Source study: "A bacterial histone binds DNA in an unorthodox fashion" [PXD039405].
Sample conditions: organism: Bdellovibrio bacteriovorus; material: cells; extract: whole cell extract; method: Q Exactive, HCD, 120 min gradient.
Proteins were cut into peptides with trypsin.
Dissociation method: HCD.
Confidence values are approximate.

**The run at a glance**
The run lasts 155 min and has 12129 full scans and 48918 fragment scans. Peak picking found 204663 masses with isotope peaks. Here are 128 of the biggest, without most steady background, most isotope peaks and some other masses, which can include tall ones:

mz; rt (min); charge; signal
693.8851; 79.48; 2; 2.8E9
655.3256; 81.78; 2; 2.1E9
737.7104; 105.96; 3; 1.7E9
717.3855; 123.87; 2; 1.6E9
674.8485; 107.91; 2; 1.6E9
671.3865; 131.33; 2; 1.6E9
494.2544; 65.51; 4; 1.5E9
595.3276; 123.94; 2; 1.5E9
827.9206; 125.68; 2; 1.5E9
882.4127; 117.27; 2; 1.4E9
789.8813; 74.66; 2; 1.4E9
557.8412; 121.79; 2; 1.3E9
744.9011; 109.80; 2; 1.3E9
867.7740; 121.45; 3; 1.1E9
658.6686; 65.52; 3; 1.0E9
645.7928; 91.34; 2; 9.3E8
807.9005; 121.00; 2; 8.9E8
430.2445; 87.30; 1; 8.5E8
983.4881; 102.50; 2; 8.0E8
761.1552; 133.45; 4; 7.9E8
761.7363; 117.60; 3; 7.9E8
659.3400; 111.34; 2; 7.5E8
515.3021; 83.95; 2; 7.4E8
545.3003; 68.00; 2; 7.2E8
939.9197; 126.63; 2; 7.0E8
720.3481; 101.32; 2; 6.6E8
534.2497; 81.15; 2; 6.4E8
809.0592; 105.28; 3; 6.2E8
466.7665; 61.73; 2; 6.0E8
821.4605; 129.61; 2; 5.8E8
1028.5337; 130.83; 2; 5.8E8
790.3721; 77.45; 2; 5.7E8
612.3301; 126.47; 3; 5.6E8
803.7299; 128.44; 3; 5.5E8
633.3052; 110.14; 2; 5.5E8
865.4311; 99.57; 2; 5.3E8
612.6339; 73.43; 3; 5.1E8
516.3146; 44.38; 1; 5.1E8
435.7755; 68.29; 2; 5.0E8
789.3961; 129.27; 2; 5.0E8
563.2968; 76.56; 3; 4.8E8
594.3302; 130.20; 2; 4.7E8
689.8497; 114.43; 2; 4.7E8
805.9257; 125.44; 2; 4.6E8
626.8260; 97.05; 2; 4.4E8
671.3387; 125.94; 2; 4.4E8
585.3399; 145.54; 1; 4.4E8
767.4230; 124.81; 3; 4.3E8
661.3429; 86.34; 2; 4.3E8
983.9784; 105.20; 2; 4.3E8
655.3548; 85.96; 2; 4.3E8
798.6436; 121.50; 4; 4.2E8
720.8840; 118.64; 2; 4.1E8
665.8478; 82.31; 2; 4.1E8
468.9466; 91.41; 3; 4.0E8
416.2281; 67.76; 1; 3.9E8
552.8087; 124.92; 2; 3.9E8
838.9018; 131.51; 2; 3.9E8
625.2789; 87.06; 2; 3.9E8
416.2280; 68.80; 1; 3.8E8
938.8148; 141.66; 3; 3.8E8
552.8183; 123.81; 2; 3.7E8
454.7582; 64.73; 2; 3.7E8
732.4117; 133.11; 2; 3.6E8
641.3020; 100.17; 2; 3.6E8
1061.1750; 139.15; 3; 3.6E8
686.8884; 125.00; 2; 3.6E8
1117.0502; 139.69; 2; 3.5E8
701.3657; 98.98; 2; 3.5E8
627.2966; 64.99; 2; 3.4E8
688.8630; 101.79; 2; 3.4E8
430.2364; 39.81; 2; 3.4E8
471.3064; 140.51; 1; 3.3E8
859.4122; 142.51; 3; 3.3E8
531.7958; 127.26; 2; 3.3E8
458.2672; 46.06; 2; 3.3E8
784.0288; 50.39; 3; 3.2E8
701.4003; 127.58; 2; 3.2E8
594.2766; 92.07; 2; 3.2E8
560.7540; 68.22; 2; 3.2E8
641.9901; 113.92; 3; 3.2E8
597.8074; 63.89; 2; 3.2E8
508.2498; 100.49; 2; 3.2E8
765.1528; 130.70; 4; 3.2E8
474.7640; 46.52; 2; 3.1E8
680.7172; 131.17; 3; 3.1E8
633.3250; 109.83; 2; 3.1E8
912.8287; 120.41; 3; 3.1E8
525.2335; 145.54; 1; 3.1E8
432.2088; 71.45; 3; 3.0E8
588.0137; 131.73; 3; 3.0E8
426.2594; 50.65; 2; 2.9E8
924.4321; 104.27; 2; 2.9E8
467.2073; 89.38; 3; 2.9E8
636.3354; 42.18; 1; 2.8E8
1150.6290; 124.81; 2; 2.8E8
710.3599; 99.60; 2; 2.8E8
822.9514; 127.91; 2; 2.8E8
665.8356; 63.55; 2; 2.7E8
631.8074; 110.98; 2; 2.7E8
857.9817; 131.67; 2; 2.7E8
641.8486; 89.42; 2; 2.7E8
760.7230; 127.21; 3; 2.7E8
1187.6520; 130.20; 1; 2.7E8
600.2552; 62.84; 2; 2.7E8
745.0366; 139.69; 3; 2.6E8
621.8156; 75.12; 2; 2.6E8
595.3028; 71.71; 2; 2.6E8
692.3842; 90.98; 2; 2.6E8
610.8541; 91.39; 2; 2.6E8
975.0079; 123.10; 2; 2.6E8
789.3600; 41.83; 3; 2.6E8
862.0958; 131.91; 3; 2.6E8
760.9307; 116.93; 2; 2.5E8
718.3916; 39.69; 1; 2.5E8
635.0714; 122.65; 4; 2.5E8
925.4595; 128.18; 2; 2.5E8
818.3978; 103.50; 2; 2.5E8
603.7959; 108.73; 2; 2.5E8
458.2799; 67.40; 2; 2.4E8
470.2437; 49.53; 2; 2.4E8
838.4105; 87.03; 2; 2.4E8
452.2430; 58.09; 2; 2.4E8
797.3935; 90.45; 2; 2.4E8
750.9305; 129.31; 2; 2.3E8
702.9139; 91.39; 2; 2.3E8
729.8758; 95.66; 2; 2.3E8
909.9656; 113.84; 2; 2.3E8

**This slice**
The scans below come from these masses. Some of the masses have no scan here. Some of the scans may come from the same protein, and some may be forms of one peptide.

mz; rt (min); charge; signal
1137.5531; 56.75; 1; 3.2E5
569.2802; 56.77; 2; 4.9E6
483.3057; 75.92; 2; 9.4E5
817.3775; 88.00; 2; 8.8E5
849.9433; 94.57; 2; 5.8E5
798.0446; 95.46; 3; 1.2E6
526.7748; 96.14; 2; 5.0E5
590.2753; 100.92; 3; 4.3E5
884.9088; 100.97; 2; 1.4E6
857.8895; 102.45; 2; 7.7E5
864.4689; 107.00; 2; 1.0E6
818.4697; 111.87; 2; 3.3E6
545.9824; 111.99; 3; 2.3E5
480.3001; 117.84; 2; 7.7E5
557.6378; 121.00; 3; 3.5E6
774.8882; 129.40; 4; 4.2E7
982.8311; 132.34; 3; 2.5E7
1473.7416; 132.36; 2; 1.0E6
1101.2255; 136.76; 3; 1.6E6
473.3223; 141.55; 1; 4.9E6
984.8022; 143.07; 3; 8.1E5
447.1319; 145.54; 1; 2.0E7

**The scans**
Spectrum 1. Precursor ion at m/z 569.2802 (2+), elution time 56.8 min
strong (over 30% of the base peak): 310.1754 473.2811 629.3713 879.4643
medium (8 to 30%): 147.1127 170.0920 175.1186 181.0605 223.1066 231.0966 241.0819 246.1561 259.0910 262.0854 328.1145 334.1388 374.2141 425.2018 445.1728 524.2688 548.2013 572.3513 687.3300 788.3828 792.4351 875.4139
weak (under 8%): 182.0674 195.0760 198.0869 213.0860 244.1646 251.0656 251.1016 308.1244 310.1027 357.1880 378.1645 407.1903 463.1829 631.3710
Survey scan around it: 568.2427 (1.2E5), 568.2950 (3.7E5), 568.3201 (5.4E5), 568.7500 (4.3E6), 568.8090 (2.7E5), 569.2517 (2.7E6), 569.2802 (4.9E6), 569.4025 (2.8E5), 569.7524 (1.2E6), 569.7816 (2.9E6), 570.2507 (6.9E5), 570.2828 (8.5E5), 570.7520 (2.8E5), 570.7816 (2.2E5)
Annotation:
175.1186 y1 +R
246.1561 y2 +A
374.2141 y3 +Q
473.2811 y4 +V
572.3513 y5 +V
629.3713 y6 +G
792.4351 y7 +Y
879.4643 y8 +S
259.0910 b2 +EE
357.1880 y3-NH3
241.0819 b2-H2O
328.1145 b3-H2O
548.2013 b5-H2O
231.0966 a2
223.1066 internal SY-CO
251.1016 internal SY
308.1244 internal SYG
407.1903 internal SYGV
Leading candidate: EESYGVVQAR
How sure: 99%
From: Uncharacterized protein (Bd0274, Q6MR27)
Likely also present: NM(+15.99)STYVDYK [z=2] - y1 147.1127, b2 262.0854, y2 310.1754, y3 425.2018, y4 524.2688, y5 687.3300, y6 788.3828, y7 875.4139

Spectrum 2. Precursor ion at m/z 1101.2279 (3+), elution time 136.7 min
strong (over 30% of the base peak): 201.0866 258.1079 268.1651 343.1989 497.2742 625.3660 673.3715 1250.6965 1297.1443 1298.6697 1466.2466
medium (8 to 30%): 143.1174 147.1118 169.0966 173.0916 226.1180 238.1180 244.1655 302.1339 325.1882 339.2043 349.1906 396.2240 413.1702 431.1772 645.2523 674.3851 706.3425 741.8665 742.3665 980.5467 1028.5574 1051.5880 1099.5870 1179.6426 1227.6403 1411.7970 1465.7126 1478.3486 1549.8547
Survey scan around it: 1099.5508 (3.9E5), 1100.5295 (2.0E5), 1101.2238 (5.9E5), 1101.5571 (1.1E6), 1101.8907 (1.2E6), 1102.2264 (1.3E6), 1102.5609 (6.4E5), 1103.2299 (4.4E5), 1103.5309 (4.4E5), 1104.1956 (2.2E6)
Annotation: no assignments
Leading candidate: none found

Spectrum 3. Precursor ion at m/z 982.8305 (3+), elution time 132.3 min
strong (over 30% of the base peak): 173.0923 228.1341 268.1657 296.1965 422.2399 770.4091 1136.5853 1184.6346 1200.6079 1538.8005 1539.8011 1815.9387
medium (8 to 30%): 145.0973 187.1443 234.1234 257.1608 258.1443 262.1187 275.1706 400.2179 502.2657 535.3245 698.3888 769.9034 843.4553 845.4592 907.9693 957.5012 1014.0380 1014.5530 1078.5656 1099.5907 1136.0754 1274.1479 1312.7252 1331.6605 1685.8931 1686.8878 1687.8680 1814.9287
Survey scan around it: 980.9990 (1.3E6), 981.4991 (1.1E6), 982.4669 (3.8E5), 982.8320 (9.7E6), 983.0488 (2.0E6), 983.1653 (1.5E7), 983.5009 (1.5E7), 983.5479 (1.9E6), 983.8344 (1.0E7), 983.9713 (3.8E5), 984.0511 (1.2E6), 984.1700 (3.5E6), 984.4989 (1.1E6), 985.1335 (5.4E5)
Annotation:
275.1706 y2 +QK
422.2399 y3 +F
535.3245 y4 +L
268.1657 y4^2+
698.3888 y5 +Y
845.4592 y6 +F
1184.6346 y9 +PEL
1312.7252 y10 +K
1685.8931 y14
843.4553 y14^2+
1814.9287 y15 +E
907.9693 y15^2+
957.5012 y16^2+ +V
1014.0380 y17^2+ +L
1078.5656 y18^2+ +E
1136.0754 y19^2+ +D
1200.6079 y20^2+ +E
1274.1479 y21^2+ +F
173.0923 b2 +AT
400.2179 b4 +LN
257.1608 y2-H2O
258.1443 y2-NH3
145.0973 a2
228.1341 internal LN
234.1234 internal NF-CO
262.1187 internal NF
1136.5853 y19^2+ iso1
1686.8878 y14 iso1
1815.9387 y15 iso1
Leading candidate: ATLNFEDELVEGSTQKPELFYLFQK
How sure: 99%
From: Uncharacterized protein (B9G79_14335, A0A1Z3NB28)

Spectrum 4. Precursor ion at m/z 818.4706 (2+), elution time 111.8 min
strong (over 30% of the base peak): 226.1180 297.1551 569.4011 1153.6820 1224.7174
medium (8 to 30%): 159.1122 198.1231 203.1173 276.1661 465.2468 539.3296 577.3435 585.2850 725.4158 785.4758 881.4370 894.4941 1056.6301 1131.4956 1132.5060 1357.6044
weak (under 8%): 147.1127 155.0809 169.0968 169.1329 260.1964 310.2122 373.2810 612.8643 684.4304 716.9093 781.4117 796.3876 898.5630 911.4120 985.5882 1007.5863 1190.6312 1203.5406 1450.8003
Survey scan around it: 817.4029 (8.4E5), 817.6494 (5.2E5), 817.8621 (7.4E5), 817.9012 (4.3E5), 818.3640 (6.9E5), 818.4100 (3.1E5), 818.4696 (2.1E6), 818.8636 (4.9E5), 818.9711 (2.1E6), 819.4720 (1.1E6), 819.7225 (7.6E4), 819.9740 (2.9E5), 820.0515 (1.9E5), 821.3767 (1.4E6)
Annotation:
147.1127 y1 +K
260.1964 y2 +L
373.2810 y3 +I
569.4011 y5 +PV
684.4304 y6 +D
785.4758 y7 +T
898.5630 y8 +L
985.5882 y9 +S
1056.6301 y10 +A
1153.6820 y11 +P
577.3435 y11^2+
1224.7174 y12 +A
612.8643 y12^2+
725.4158 y14^2+ +PQ
716.9093 y14-NH3^2+
169.0968 b2-H2O
465.2468 b5-H2O
159.1122 a2
198.1231 internal PQ-CO
226.1180 internal PQ
297.1551 internal PQA
310.2122 internal PVI
585.2850 internal PASLTD
Leading candidate: SVPQAPASLTDPVILK
How sure: 99%
From: Uncharacterized protein (Bd0274, Q6MR27)

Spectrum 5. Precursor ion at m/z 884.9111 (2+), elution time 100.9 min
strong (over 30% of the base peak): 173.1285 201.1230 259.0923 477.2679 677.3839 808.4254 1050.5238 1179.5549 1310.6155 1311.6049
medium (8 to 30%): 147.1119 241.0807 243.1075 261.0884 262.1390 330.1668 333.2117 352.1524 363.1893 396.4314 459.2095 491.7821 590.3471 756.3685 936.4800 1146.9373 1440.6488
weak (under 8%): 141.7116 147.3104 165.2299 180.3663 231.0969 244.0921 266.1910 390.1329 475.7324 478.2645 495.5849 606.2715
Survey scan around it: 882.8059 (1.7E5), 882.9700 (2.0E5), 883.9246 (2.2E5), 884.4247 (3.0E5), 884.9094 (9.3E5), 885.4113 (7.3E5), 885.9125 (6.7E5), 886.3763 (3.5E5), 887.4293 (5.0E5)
Annotation:
147.1119 y1 +K
333.2117 y3 +SV
477.2679 y5 +GS
590.3471 y6 +L
677.3839 y7 +S
808.4254 y8 +M
936.4800 y9 +Q
1050.5238 y10 +N
1179.5549 y11 +E
1310.6155 y12 +M
201.1230 b2 +SI
330.1668 b3 +E
459.2095 b4 +E
173.1285 a2
231.0969 internal EE-CO
241.0807 internal EE-H2O
243.1075 internal NQ
244.0921 internal EN
259.0923 internal EE
261.0884 internal EM
390.1329 internal EEM
Leading candidate: SIEEMENQMSLGSSVK
How sure: 99%
From: Uncharacterized protein (Bd0274, Q6MR27)

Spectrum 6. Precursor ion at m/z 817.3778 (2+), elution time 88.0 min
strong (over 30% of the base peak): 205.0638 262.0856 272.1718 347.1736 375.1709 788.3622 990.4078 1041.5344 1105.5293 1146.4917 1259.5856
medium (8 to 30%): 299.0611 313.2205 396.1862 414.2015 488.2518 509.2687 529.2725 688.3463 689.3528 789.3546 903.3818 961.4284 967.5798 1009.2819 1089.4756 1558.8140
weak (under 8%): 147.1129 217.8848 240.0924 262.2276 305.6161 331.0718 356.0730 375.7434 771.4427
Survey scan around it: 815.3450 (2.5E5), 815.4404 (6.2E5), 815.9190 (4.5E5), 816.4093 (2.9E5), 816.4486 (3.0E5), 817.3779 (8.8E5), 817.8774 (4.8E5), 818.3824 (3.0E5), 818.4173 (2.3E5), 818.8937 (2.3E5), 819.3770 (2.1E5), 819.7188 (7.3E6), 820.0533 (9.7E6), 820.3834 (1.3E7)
Annotation: no assignments
Leading candidate: unidentified

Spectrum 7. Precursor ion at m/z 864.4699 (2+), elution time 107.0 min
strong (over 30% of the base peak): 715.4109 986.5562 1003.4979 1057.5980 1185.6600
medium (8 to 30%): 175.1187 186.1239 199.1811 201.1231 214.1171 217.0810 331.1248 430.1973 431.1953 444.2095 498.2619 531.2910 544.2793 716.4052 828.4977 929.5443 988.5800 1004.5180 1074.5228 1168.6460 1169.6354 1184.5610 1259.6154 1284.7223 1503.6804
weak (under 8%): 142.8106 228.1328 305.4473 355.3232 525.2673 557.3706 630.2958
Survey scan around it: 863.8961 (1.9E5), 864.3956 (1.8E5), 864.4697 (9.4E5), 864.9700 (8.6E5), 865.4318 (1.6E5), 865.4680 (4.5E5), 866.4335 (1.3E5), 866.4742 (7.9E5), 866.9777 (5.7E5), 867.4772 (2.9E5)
Annotation:
175.1187 y1 +R
531.2910 y4 +NLE
715.4109 y6 +AL
828.4977 y7 +L
929.5443 y8 +T
986.5562 y9 +G
1057.5980 y10 +A
1185.6600 y11 +Q
1284.7223 y12 +V
201.1231 b2 +IS
444.2095 b4 +EN
1168.6460 y11-NH3
525.2673 b5-H2O
186.1239 internal NV-CO
214.1171 internal NV
217.0810 internal SE
228.1328 internal VQ
331.1248 internal SEN
430.1973 internal SENV
Leading candidate: ISENVQAGTLALNLER
How sure: 99%
From: FecR protein domain-containing protein (Bd3392, Q6MHZ2)

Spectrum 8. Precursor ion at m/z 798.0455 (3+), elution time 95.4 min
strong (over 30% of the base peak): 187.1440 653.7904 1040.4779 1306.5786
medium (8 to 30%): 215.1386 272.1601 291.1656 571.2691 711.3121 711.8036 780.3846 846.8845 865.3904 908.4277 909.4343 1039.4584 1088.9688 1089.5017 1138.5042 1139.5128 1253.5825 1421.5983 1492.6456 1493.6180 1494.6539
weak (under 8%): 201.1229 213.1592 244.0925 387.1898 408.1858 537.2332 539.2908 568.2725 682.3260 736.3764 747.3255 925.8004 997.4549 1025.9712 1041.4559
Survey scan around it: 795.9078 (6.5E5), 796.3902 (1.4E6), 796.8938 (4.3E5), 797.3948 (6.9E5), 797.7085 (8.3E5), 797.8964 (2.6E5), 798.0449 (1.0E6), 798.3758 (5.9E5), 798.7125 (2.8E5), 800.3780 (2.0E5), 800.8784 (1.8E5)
Annotation:
291.1656 y3 +SGK
865.3904 y8
1138.5042 y11 +ASD
1306.5786 y13 +PA
653.7904 y13^2+
1421.5983 y14 +D
711.3121 y14^2+
1492.6456 y15 +A
846.8845 y17^2+ +SI
215.1386 b2 +TL
272.1601 b3 +G
568.2725 b7-H2O
187.1440 a2
201.1229 internal LS
244.0925 internal AGD
387.1898 internal DALS
1139.5128 y11 iso1
Leading candidate: TLGAGDALSIADPAASDKDDTDSGK via the M+1 peak
How sure: 90%
From: FecR protein domain-containing protein (Bd3392, Q6MHZ2)

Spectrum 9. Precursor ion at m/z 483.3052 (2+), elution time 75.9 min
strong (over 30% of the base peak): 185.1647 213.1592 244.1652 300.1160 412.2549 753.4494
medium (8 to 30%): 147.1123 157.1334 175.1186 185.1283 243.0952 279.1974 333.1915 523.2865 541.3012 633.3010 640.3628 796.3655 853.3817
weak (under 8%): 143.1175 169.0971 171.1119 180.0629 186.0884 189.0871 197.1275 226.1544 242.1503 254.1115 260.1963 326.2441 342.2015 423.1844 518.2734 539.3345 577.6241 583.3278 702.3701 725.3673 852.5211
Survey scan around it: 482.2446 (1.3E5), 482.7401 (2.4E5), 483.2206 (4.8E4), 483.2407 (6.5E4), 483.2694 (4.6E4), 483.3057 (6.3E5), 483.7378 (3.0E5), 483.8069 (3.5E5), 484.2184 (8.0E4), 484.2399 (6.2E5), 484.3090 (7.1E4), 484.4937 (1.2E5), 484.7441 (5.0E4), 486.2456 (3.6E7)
Annotation:
147.1123 y1 +K
244.1652 y2 +P
412.2549 y4 +PA
541.3012 y5 +E
640.3628 y6 +V
753.4494 y7 +L
852.5211 y8 +V
213.1592 b2 +LV
326.2441 b3 +L
226.1544 y2-H2O
523.2865 y5-H2O
185.1647 a2
169.0971 internal PA
342.2015 internal LVE
Leading candidate: LVLVEPAPK
How sure: 99%
From: FecR protein domain-containing protein (Bd3392, Q6MHZ2)

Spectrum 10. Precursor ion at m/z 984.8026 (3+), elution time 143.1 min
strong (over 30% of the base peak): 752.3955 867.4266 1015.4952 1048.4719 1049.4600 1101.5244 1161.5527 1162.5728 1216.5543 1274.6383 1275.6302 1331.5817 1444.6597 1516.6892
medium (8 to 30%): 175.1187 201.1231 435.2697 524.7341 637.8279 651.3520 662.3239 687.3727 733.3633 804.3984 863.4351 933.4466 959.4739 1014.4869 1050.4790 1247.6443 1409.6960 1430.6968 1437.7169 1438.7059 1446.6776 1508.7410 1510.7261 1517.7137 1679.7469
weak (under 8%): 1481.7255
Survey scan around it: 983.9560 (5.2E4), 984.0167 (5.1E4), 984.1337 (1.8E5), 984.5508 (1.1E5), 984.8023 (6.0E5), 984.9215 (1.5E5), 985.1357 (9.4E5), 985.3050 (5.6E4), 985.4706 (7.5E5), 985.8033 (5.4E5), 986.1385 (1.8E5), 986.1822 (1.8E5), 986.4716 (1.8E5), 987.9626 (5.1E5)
Annotation:
175.1187 y1 +R
435.2697 y3 +FI
651.3520 y5 +SE
752.3955 y6 +T
867.4266 y7 +D
1014.4869 y8 +F
1101.5244 y9 +S
1216.5543 y10 +D
1331.5817 y11 +D
1444.6597 y12 +I
662.3239 b5
733.3633 b6 +A
804.3984 b7 +A
933.4466 b8 +E
1048.4719 b9 +D
524.7341 b9^2+
1161.5527 b10 +I
1274.6383 b11 +L
637.8279 b11^2+
1437.7169 b12 +Y
1508.7410 b13 +A
1015.4952 y8 iso1
Leading candidate: DRYNIAAEDILYAIDDSFDTSEFIR
How sure: 99%
From: Stress response kinase A (srkA, Q6MH53)

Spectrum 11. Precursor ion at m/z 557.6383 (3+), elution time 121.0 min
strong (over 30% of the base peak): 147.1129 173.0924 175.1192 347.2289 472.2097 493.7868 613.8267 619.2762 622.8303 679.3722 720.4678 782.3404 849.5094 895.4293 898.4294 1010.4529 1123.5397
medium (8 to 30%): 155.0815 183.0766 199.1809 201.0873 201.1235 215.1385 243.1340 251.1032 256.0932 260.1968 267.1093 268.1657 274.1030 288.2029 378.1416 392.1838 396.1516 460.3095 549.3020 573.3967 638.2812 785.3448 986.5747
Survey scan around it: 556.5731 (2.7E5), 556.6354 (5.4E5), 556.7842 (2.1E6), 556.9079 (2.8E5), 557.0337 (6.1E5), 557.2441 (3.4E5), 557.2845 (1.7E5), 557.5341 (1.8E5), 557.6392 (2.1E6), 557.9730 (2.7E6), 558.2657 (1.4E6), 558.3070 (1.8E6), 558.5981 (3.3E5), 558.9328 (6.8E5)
Annotation:
147.1129 y1 +K
260.1968 y2 +L
347.2289 y3 +S
460.3095 y4 +L
573.3967 y5 +L
720.4678 y6 +F
849.5094 y7 +E
986.5747 y8 +H
493.7868 y8^2+
622.8303 y10^2+ +EE
679.3722 y11^2+ +L
201.0873 b2 +EA
549.3020 y9-H2O^2+
613.8267 y10-H2O^2+
183.0766 b2-H2O
173.0924 a2
201.1235 internal LS
215.1385 internal LE-CO
243.1340 internal LE
267.1093 internal EH
378.1416 internal EEH-H2O
396.1516 internal EEH
Leading candidate: EAILEEHEFLLSLK
How sure: 99%
From: Stress response kinase A (srkA, Q6MH53)
Likely also present: IGTDYLDIYFC(+57.02)HR [z=3] - y1 175.1192, y3 472.2097, y4 619.2762, y5 782.3404, y6 895.4293, y7 1010.4529, y8 1123.5397

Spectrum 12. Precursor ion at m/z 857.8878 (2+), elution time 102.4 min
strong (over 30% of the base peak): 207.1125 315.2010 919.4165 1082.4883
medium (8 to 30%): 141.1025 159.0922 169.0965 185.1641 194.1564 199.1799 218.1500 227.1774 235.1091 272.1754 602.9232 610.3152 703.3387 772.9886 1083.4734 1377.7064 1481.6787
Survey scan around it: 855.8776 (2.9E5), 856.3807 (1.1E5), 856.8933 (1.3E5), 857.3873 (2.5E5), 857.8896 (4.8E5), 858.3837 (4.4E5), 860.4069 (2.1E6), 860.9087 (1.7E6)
Annotation:
218.1500 y2 +AK
315.2010 y3 +P
703.3387 y6 +WSD
919.4165 y8 +SE
1082.4883 y9 +Y
235.1091 b2 +AY
207.1125 a2
141.1025 internal PA-CO
169.0965 internal PA
159.0922 immonium W
Leading candidate: AYGNNLYSEWSDPAK
How sure: 90%
From: FecR protein domain-containing protein (Bd3392, Q6MHZ2)

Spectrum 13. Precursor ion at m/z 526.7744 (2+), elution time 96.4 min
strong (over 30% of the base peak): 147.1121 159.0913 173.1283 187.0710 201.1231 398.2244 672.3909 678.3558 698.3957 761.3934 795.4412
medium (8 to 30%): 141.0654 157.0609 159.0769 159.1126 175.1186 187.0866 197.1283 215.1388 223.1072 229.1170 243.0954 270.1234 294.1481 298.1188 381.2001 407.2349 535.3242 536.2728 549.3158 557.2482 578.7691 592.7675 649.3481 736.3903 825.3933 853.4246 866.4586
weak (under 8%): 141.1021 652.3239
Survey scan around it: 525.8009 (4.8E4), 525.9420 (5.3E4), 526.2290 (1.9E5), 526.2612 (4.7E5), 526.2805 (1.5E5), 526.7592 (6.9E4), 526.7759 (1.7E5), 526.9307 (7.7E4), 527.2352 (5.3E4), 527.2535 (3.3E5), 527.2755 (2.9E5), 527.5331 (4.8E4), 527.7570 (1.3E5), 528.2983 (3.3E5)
Annotation:
147.1121 y1 +K
535.3242 y5
698.3957 y6 +Y
795.4412 y7 +P
398.2244 y7^2+
187.0710 b2 +AD
201.1231 y2-NH3
159.0769 a2
Leading candidate: ADAPYGLFAK
How sure: 99%
From: FecR protein domain-containing protein (Bd3392, Q6MHZ2)

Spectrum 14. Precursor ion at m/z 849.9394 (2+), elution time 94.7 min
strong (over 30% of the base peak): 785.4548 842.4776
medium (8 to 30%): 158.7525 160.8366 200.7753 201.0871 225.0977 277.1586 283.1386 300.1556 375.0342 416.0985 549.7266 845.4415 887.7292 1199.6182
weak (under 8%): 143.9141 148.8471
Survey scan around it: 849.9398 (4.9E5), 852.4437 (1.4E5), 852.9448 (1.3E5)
Annotation:
785.4548 y7
842.4776 y8 +G
201.0871 b2 +AE
300.1556 b3 +V
Leading candidate: AEVNSENLGPTLAEVR
How sure: 90%
From: FecR protein domain-containing protein (Bd3392, Q6MHZ2)

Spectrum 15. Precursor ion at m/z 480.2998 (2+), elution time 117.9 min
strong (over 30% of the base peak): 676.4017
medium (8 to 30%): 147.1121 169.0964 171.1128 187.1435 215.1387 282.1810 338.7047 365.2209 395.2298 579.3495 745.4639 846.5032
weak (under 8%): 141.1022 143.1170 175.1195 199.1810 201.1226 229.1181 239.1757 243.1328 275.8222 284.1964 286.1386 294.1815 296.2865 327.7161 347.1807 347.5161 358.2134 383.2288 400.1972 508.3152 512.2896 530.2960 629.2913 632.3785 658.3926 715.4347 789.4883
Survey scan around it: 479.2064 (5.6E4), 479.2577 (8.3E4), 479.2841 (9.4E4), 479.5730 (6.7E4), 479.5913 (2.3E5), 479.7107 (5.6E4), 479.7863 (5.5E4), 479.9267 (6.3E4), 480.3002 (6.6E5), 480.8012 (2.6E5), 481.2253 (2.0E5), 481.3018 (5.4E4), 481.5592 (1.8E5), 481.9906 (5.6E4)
Annotation:
147.1121 y1 +K
294.1815 y2 +F
395.2298 y3 +T
508.3152 y4 +L
579.3495 y5 +A
676.4017 y6 +P
338.7047 y6^2+
789.4883 y7 +L
846.5032 y8 +G
171.1128 b2 +IG
284.1964 b3 +L
658.3926 y6-H2O
143.1170 a2
141.1022 internal PA-CO
169.0964 internal PA
187.1435 internal LT-CO
215.1387 internal LT
282.1810 internal LPA
383.2288 internal PALT
530.2960 internal PALTF
Leading candidate: IGLPALTFK
How sure: 99%
From: FecR protein domain-containing protein (Bd3392, Q6MHZ2)

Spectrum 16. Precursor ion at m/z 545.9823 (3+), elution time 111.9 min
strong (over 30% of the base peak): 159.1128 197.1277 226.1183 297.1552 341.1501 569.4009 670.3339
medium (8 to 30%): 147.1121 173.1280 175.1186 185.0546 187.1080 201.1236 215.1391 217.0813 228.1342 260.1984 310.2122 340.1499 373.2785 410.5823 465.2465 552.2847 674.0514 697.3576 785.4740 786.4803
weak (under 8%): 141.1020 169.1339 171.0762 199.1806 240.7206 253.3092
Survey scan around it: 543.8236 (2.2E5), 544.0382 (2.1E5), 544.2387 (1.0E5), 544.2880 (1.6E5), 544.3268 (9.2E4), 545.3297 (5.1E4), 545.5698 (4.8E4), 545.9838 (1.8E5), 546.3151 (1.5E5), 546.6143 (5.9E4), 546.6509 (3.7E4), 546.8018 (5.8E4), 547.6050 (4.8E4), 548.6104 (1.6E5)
Same neutral mass as scan 4, at another charge and at about the same time. The peaks in common include that scan's y1, y2, y3, y5 and y7.
Annotation:
147.1121 y1 +K
260.1984 y2 +L
373.2785 y3 +I
569.4009 y5 +PV
785.4740 y7 +TD
187.1080 b2 +SV
465.2465 b5-H2O
159.1128 a2
297.1552 internal PQA
310.2122 internal PVI
Leading candidate: SVPQAPASLTDPVILK
How sure: 90%
From: Uncharacterized protein (Bd0274, Q6MR27)

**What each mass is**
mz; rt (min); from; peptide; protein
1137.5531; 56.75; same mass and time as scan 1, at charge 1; EESYGVVQAR; Uncharacterized protein (Q6MR27)
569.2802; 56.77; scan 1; EESYGVVQAR; Uncharacterized protein (Q6MR27)
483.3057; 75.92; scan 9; LVLVEPAPK; FecR protein domain-containing protein (Q6MHZ2)
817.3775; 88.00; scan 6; unlabelled; -
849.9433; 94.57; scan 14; AEVNSENLGPTLAEVR; FecR protein domain-containing protein (Q6MHZ2)
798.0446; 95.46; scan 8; TLGAGDALSIADPAASDKDDTDSGK via the M+1 peak; FecR protein domain-containing protein (Q6MHZ2)
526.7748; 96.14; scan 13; ADAPYGLFAK; FecR protein domain-containing protein (Q6MHZ2)
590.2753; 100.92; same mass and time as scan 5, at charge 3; SIEEMENQMSLGSSVK; Uncharacterized protein (Q6MR27)
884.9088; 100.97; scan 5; SIEEMENQMSLGSSVK; Uncharacterized protein (Q6MR27)
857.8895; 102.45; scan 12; AYGNNLYSEWSDPAK; FecR protein domain-containing protein (Q6MHZ2)
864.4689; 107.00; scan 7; ISENVQAGTLALNLER; FecR protein domain-containing protein (Q6MHZ2)
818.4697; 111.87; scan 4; SVPQAPASLTDPVILK; Uncharacterized protein (Q6MR27)
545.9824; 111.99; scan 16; SVPQAPASLTDPVILK; Uncharacterized protein (Q6MR27)
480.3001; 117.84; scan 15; IGLPALTFK; FecR protein domain-containing protein (Q6MHZ2)
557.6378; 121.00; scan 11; EAILEEHEFLLSLK; srkA
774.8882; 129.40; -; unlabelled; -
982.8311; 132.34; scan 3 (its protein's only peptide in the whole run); ATLNFEDELVEGSTQKPELFYLFQK; Uncharacterized protein (A0A1Z3NB28) (rests on one peptide)
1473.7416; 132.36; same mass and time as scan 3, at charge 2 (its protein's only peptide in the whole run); ATLNFEDELVEGSTQKPELFYLFQK; Uncharacterized protein (A0A1Z3NB28) (rests on one peptide)
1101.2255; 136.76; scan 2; unlabelled; -
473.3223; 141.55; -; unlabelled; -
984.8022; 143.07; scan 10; DRYNIAAEDILYAIDDSFDTSEFIR; srkA
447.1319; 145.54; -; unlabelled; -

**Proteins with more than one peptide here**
- Scans 1, 4, 5 and 16: 3 peptides of Uncharacterized protein (Bd0274, Q6MR27). These scans cover residues 47-56, 137-152 and 183-198 of its 199 residues.
- Scans 7, 8, 9, 12, 13, 14 and 15: 7 peptides of FecR protein domain-containing protein (Bd3392, Q6MHZ2). These scans cover residues 27-42, 101-116, 143-152, 178-202, 251-259, 346-354 and 414-428 of its 727 residues.
- Scans 10 and 11: 2 peptides of Stress response kinase A (srkA, Q6MH53). These scans cover residues 71-84 and 178-202 of its 324 residues.